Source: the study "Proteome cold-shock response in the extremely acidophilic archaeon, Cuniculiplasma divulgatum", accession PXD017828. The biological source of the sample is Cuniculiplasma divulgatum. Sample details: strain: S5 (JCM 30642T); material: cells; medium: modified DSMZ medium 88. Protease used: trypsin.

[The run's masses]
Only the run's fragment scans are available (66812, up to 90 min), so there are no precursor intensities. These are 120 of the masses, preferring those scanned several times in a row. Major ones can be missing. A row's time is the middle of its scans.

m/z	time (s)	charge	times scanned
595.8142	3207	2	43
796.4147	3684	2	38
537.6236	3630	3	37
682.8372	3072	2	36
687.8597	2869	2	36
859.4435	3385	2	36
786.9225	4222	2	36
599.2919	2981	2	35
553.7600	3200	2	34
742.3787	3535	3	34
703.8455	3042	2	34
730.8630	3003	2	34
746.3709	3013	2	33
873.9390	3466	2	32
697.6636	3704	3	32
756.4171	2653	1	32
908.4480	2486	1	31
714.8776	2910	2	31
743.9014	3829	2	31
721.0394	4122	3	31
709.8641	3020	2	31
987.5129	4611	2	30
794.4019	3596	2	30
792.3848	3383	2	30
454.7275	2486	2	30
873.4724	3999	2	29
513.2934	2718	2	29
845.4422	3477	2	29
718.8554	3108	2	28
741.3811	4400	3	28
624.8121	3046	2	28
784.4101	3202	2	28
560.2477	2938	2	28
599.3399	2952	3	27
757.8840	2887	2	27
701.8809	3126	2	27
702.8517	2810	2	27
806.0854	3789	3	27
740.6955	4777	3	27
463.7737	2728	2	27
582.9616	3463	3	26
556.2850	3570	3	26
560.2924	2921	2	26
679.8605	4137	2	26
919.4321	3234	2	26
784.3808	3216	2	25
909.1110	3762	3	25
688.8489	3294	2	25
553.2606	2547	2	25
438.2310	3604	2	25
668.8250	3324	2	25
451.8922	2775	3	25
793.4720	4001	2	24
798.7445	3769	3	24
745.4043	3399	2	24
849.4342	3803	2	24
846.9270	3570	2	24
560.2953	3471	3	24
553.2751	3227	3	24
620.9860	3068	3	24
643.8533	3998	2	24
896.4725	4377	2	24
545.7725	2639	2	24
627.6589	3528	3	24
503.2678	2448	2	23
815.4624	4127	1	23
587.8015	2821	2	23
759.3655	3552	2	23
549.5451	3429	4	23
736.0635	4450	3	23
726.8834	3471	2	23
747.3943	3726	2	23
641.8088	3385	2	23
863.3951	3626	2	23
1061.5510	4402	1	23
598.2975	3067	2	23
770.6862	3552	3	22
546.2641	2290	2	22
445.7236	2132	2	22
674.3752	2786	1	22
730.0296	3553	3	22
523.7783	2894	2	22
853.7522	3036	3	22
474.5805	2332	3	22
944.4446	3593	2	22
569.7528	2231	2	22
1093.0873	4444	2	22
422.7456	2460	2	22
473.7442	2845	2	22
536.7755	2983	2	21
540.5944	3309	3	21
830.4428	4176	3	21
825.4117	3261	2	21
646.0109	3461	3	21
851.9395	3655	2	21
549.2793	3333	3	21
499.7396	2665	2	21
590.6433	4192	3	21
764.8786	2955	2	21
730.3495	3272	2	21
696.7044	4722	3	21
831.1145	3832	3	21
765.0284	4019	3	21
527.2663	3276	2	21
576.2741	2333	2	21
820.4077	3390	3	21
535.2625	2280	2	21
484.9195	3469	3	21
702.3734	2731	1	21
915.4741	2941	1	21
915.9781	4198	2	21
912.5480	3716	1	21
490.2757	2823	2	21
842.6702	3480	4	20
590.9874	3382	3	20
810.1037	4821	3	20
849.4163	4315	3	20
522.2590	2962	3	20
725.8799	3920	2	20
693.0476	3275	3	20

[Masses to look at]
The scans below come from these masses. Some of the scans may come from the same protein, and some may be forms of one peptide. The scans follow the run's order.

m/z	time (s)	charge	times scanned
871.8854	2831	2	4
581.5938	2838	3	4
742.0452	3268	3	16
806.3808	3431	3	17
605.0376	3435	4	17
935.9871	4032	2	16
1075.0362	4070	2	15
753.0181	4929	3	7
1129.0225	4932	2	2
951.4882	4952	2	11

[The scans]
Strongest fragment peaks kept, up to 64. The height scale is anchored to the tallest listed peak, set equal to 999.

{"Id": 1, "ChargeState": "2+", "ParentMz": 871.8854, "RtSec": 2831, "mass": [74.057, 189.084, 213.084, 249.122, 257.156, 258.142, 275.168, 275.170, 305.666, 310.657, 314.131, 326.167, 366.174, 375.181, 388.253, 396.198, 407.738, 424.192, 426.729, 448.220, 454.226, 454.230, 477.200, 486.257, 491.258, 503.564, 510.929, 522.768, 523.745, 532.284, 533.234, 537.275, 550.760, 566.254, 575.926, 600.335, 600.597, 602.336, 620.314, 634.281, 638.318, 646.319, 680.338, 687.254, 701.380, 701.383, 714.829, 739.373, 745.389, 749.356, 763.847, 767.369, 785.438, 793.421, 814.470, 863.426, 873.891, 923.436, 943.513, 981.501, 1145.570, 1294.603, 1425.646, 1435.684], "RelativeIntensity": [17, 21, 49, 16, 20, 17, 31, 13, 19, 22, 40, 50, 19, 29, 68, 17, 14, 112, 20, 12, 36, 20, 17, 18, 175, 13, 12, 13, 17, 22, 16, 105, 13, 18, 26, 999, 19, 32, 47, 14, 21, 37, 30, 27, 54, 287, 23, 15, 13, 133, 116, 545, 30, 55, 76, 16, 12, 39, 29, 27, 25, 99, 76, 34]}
Ranking: {"DTTMTFVEGEDDARR": "90%"}
Source protein: Replication factor A small subunit (CPM_0412, A0A1N5T2G0)
Ion assignments: 523.745 -> y9 2+, 1294.603 -> y11, 1425.646 -> y12, 763.847 -> y13 2+, 189.084 -> a2

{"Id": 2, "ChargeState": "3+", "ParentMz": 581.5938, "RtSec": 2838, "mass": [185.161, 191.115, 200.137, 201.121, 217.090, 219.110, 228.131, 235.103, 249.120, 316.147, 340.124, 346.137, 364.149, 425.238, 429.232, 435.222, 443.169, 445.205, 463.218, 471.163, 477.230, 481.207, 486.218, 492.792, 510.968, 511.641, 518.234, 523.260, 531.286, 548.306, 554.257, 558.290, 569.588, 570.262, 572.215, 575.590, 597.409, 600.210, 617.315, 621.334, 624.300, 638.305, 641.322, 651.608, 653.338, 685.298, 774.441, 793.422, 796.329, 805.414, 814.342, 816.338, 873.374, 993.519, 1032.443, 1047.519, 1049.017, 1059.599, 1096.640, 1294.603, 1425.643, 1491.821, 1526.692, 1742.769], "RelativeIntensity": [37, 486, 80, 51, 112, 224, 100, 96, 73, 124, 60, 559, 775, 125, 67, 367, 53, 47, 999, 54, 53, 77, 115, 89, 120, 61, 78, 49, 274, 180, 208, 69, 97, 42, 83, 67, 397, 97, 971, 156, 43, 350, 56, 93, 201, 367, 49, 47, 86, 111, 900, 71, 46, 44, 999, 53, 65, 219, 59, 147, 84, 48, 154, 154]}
Ranking: {"DTTMTFVEGEDDARR": "60%"}
Source protein: Replication factor A small subunit (CPM_0412, A0A1N5T2G0), if the peptide is right
Ion assignments: 1294.603 -> y11, 1425.643 -> y12, 1526.692 -> y13, 575.590 -> precursor-H2O 3+, 1742.769 -> precursor

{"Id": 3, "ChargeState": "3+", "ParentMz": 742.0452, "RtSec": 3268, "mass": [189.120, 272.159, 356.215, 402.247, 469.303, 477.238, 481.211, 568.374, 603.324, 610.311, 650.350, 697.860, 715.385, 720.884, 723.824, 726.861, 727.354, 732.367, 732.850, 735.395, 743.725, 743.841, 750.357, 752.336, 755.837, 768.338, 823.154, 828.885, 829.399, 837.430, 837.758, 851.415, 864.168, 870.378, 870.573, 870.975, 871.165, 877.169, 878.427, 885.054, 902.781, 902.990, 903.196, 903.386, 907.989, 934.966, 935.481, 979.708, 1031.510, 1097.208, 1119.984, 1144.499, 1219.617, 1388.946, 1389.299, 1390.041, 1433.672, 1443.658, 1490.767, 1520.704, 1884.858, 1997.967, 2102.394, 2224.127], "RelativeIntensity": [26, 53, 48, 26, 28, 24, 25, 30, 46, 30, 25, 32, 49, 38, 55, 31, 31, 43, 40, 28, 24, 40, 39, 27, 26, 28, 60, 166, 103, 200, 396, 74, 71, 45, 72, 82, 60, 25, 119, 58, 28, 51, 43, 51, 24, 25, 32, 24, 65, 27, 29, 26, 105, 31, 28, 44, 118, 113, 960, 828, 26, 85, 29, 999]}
Ranking: {"IIEIVGIDEQADGGTHVSNTR": "90%"}
Source protein: Threonyl-and alanyl-tRNA synthetase second additional domain (CPM_0289, A0A1N5SQK9)
Ion assignments: 477.238 -> y4, 743.841 -> y14 2+, 828.885 -> y16 2+, 878.427 -> y17 2+, 934.966 -> y18 2+, 1997.967 -> y19, 356.215 -> b3, 469.303 -> b4, 568.374 -> b5, 2224.127 -> precursor

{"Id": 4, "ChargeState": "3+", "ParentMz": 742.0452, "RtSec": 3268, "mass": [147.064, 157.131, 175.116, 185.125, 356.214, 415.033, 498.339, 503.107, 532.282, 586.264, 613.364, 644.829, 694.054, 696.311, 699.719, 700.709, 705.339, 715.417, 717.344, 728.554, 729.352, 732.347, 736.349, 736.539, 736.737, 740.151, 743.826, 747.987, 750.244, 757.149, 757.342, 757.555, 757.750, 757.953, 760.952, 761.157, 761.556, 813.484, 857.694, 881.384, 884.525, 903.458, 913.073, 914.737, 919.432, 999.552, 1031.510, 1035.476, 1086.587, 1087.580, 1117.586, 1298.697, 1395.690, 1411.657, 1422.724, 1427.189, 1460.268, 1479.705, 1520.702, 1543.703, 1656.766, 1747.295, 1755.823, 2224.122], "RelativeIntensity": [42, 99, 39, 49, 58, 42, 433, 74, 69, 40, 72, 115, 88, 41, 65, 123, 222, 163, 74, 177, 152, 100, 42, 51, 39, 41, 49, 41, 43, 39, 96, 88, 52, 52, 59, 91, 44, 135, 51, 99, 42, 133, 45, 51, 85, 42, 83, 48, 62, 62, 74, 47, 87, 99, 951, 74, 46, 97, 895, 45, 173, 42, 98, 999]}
Ranking: {"IIEIVGIDEQADGGTHVSNTR": "90%"}
Source protein: Threonyl-and alanyl-tRNA synthetase second additional domain (CPM_0289, A0A1N5SQK9)
Ion assignments: 175.116 -> y1, 743.826 -> y14 2+, 1656.766 -> y16, 1755.823 -> y17, 356.214 -> b3, 2224.122 -> precursor

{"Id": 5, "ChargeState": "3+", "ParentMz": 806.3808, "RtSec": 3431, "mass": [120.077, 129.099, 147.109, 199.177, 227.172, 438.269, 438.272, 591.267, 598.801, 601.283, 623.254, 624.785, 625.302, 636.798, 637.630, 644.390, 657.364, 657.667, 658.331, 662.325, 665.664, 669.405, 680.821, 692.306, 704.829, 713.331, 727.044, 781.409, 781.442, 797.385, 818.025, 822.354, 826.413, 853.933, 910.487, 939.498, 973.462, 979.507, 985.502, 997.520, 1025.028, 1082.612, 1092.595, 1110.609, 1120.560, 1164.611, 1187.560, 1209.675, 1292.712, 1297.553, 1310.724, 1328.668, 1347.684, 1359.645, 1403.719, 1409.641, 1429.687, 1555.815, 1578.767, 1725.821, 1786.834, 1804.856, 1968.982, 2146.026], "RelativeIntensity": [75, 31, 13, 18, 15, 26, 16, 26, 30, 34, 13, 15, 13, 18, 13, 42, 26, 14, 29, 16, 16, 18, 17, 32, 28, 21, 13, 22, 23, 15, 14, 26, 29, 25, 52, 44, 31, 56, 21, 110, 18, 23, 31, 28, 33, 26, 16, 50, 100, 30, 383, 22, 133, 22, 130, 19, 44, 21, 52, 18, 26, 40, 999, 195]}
Ranking: {"KSPEIDQNHLMDLGFTEDEAK": "60%"}
Source protein: Replication factor A small subunit (CPM_0412, A0A1N5T2G0), if the peptide is right
Ion assignments: 591.267 -> y5, 692.306 -> y6, 704.829 -> b12 2+, 1578.767 -> b14, 1725.821 -> b15, 822.354 -> y7-NH3

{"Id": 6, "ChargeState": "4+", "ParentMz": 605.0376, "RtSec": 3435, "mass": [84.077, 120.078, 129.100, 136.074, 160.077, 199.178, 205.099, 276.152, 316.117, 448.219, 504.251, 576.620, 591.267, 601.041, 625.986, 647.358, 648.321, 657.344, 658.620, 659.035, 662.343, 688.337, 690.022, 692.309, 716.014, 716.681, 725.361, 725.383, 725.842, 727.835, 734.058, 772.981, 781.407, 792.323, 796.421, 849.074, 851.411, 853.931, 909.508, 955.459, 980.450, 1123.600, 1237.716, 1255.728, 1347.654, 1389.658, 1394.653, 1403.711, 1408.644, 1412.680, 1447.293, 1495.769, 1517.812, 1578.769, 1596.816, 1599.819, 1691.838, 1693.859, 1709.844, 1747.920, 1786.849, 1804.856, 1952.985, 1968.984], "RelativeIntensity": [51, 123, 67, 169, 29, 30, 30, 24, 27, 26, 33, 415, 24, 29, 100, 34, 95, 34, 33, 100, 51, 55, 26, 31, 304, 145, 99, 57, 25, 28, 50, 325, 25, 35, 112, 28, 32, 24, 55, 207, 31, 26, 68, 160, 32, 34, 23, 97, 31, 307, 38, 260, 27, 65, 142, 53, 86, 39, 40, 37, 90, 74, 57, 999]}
Ranking: {"KSPEIDQNHLMDLGFTEDEAK": "60%"}
Source protein: Replication factor A small subunit (CPM_0412, A0A1N5T2G0), if the peptide is right
Ion assignments: 591.267 -> y5, 692.309 -> y6, 1408.644 -> b12, 1578.769 -> b14, 448.219 -> b8-NH3 2+, 120.078 -> imm(F)

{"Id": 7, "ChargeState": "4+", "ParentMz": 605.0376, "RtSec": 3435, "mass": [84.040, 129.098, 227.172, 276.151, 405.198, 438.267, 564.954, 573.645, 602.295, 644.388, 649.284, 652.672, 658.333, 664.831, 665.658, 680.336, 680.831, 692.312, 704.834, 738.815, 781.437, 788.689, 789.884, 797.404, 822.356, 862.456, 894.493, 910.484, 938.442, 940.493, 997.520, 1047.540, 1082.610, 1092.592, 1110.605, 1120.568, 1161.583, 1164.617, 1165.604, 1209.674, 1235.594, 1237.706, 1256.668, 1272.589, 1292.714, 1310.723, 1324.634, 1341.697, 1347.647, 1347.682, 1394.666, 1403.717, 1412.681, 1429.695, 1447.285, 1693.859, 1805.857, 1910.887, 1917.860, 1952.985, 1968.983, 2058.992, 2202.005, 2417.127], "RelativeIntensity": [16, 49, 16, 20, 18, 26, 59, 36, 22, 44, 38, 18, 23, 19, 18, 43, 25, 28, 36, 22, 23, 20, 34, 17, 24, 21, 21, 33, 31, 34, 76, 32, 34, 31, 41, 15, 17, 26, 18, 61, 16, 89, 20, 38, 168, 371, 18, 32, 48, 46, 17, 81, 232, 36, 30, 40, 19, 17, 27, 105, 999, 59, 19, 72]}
Ranking: {"KSPEIDQNHLMDLGFTEDEAK": "60%"}
Source protein: Replication factor A small subunit (CPM_0412, A0A1N5T2G0), if the peptide is right
Ion assignments: 692.312 -> y6, 2202.005 -> y19, 704.834 -> b12 2+, 789.884 -> b14 2+, 822.356 -> y7-NH3, 2417.127 -> precursor

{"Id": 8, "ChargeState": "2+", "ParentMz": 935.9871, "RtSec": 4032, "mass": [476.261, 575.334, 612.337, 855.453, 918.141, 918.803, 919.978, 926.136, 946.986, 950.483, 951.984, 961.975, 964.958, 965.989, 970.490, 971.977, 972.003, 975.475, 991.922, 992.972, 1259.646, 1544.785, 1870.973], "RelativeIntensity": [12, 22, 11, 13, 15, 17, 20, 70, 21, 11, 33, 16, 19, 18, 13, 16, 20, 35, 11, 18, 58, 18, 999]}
Ranking: {"VQVDAVNENDLVVLMGR": "90%"}
Source protein: Replication factor A small subunit (CPM_0412, A0A1N5T2G0)
Ion assignments: 476.261 -> y4, 575.334 -> y5, 1259.646 -> y11, 1544.785 -> y14, 612.337 -> b6, 1870.973 -> precursor

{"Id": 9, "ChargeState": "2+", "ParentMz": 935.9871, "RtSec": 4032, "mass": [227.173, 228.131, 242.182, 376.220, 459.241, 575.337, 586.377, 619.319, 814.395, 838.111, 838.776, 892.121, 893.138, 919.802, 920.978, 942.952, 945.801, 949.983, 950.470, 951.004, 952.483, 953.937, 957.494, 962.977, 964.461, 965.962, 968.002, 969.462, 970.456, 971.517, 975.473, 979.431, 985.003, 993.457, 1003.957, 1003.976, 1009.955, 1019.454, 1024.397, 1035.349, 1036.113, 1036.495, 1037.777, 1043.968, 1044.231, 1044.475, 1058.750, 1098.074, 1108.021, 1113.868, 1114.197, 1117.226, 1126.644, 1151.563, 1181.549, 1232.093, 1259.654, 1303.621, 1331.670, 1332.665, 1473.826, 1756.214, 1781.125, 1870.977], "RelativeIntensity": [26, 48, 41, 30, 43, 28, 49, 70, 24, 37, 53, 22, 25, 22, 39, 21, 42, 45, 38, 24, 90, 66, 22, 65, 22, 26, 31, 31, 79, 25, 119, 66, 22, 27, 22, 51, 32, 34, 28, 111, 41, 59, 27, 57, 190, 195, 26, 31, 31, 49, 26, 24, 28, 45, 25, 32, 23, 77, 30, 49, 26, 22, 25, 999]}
Ranking: {"VQVDAVNENDLVVLMGR": "90%"}
Source protein: Replication factor A small subunit (CPM_0412, A0A1N5T2G0)
Ion assignments: 575.337 -> y5, 1259.654 -> y11, 228.131 -> b2, 969.462 -> b9, 459.241 -> y4-NH3, 1870.977 -> precursor

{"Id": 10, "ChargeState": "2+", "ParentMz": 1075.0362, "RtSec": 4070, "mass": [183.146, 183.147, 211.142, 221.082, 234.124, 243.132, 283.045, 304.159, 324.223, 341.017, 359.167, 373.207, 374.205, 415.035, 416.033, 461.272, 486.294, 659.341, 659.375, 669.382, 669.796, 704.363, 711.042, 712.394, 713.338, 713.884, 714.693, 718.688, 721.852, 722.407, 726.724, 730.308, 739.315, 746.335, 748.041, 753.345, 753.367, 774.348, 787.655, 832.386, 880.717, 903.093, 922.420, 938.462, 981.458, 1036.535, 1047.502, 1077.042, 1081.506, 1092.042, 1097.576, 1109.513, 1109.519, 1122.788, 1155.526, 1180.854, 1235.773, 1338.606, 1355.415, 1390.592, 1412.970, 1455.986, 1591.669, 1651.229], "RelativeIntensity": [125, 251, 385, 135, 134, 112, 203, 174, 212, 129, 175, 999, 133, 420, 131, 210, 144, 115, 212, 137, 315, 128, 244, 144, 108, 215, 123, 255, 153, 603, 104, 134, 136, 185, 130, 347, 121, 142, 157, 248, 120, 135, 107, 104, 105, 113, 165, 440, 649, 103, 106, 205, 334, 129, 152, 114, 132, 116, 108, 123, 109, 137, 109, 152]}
Ranking: {"QLDETLNLLGADGEIYEAGK": "60%"}
Source protein: Replication factor A small subunit (CPM_0412, A0A1N5T2G0), if the peptide is right
Ion assignments: 981.458 -> y9, 1109.513 -> y11, 1097.576 -> b10, 659.341 -> y13-H2O 2+

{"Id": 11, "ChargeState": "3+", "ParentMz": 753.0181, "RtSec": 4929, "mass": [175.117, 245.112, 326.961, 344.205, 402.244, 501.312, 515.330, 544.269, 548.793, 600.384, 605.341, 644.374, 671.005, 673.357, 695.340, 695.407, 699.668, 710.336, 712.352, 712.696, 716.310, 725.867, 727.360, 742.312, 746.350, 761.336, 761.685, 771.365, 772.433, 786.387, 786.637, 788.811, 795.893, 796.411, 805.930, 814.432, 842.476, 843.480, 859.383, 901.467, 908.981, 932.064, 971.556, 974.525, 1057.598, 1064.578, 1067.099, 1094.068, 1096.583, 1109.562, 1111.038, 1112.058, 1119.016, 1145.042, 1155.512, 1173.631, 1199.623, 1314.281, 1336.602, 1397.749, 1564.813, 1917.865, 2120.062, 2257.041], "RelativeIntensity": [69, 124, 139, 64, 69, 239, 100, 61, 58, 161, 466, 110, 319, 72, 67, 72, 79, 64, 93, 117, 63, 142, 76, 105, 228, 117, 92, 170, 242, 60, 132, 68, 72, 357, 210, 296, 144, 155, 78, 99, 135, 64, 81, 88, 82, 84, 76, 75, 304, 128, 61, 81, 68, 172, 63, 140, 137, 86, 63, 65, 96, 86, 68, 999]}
Ranking: {"VDFSIEDFSQDMAQEIINR": "90%"}
Source protein: Threonyl-and alanyl-tRNA synthetase second additional domain (CPM_0289, A0A1N5SQK9)
Ion assignments: 175.117 -> y1, 402.244 -> y3, 515.330 -> y4, 644.374 -> y5, 772.433 -> y6, 843.480 -> y7, 974.525 -> y8, 544.269 -> b5-H2O, 2257.041 -> precursor

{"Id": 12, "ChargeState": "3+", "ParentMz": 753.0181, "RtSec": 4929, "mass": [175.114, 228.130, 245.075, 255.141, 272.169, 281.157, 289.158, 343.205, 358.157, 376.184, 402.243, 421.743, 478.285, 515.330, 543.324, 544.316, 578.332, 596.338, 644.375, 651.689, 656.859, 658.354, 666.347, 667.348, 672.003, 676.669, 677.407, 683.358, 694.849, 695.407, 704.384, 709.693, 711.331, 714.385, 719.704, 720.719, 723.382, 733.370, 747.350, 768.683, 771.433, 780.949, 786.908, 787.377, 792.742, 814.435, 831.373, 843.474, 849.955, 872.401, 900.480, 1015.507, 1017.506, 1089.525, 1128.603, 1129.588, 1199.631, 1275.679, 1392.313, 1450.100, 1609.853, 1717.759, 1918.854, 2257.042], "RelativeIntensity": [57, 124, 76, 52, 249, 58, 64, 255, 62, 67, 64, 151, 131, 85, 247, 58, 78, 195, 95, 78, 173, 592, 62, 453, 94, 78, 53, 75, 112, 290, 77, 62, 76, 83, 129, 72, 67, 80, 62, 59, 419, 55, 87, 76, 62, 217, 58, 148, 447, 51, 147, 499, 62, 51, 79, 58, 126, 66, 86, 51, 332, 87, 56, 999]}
Same precursor as scan 11 and at about the same time. The peaks in common include that scan's y3, y4, y5 and y7.
Ranking: {"VDFSIEDFSQDMAQEIINR": "90%"}
Source protein: Threonyl-and alanyl-tRNA synthetase second additional domain (CPM_0289, A0A1N5SQK9)
Ion assignments: 289.158 -> y2, 402.243 -> y3, 515.330 -> y4, 644.375 -> y5, 843.474 -> y7, 1089.525 -> y9, 747.350 -> precursor-NH3 3+, 2257.042 -> precursor

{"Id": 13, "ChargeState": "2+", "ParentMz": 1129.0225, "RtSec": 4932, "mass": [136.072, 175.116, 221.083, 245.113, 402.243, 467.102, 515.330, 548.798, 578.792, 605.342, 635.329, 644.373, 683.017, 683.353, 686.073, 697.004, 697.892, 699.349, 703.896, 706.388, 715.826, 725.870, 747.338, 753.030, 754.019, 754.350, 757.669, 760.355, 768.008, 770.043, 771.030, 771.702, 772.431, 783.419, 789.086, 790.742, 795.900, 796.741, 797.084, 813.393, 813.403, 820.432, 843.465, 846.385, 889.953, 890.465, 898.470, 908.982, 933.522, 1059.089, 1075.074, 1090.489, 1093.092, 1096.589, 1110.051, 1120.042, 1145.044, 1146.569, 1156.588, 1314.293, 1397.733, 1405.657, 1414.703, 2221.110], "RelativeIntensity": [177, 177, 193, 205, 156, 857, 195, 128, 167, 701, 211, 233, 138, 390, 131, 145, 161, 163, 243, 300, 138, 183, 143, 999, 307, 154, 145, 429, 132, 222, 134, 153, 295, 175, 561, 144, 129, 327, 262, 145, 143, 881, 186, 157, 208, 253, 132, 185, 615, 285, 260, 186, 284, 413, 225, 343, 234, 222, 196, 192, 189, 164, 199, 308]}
Same neutral mass as scan 11, at another charge and at about the same time. Shared peaks include scan 11's y1, y3, y4, y5, y6 and y7.
Ranking: {"VDFSIEDFSQDMAQEIINR": "90%"}
Source protein: Threonyl-and alanyl-tRNA synthetase second additional domain (CPM_0289, A0A1N5SQK9)
Ion assignments: 175.116 -> y1, 402.243 -> y3, 515.330 -> y4, 644.373 -> y5, 772.431 -> y6, 843.465 -> y7

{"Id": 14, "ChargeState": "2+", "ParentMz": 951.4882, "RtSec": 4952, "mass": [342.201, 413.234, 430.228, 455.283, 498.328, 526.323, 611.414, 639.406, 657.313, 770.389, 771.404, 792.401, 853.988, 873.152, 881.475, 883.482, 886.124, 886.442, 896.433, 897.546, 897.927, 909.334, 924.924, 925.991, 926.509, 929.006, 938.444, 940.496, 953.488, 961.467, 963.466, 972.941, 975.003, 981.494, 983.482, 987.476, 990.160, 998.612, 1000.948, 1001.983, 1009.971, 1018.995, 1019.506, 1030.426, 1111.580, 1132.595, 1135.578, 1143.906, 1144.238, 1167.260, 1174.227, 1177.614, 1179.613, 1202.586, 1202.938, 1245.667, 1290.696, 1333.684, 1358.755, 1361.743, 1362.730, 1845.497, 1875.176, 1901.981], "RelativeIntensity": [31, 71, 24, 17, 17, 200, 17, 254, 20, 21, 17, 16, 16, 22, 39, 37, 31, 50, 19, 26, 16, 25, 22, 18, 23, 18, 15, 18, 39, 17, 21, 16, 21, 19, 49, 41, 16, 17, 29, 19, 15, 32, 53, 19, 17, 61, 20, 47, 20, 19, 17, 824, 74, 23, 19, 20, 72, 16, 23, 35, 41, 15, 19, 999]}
Ranking: {"EGEEVLLLIDGPFDDLK": "90%"}
Source protein: Threonyl-and alanyl-tRNA synthetase second additional domain (CPM_0289, A0A1N5SQK9)
Ion assignments: 1019.506 -> y9, 1132.595 -> y10, 1245.667 -> y11, 1358.755 -> y12, 657.313 -> b6, 770.389 -> b7, 883.482 -> b8, 1111.580 -> b10, 1901.981 -> precursor

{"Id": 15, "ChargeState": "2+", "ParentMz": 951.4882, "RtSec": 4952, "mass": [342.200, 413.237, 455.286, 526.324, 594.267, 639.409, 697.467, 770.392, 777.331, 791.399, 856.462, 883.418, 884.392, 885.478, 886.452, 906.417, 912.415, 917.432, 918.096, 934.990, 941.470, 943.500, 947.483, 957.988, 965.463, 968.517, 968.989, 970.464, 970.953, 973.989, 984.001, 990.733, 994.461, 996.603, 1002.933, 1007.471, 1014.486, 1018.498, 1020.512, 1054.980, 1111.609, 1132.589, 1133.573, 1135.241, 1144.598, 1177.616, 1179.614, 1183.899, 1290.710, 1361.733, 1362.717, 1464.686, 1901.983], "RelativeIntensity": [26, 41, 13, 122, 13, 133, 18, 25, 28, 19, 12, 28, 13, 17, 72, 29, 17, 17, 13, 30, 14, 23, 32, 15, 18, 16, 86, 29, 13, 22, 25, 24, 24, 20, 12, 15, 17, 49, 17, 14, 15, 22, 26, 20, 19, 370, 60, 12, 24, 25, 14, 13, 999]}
Ranking: {"EGEEVLLLIDGPFDDLK": "60%"}
Source protein: Threonyl-and alanyl-tRNA synthetase second additional domain (CPM_0289, A0A1N5SQK9), if the peptide is right
Ion assignments: 791.399 -> y7, 906.417 -> y8, 1132.589 -> y10, 770.392 -> b7, 1111.609 -> b10, 1901.983 -> precursor

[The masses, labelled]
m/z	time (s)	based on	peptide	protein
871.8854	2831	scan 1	DTTMTFVEGEDDARR	Replication factor A small subunit (A0A1N5T2G0)
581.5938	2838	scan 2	DTTMTFVEGEDDARR (uncertain)	Replication factor A small subunit (A0A1N5T2G0), if the peptide is right
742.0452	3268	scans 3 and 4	IIEIVGIDEQADGGTHVSNTR	Threonyl-and alanyl-tRNA synthetase second additional domain (A0A1N5SQK9)
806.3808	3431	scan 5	KSPEIDQNHLMDLGFTEDEAK (uncertain)	Replication factor A small subunit (A0A1N5T2G0), if the peptide is right
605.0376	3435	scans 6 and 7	KSPEIDQNHLMDLGFTEDEAK (uncertain)	Replication factor A small subunit (A0A1N5T2G0), if the peptide is right
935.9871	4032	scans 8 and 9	VQVDAVNENDLVVLMGR	Replication factor A small subunit (A0A1N5T2G0)
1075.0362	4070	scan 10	QLDETLNLLGADGEIYEAGK (uncertain)	Replication factor A small subunit (A0A1N5T2G0), if the peptide is right
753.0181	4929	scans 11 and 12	VDFSIEDFSQDMAQEIINR	Threonyl-and alanyl-tRNA synthetase second additional domain (A0A1N5SQK9)
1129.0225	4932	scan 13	VDFSIEDFSQDMAQEIINR	Threonyl-and alanyl-tRNA synthetase second additional domain (A0A1N5SQK9)
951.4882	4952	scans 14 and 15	EGEEVLLLIDGPFDDLK	Threonyl-and alanyl-tRNA synthetase second additional domain (A0A1N5SQK9)

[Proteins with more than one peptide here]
- Scans 1, 8 and 9: 2 peptides of Replication factor A small subunit (CPM_0412, A0A1N5T2G0). These scans cover residues 18-32 and 88-104 of its 271 residues. Scans 2, 5, 6, 7 and 10 may belong here too.
- Scans 3, 4, 11, 12, 13 and 14: 3 peptides of Threonyl-and alanyl-tRNA synthetase second additional domain (CPM_0289, A0A1N5SQK9). These scans cover residues 63-79, 132-150 and 195-215 of its 242 residues. Scan 15 may belong here too.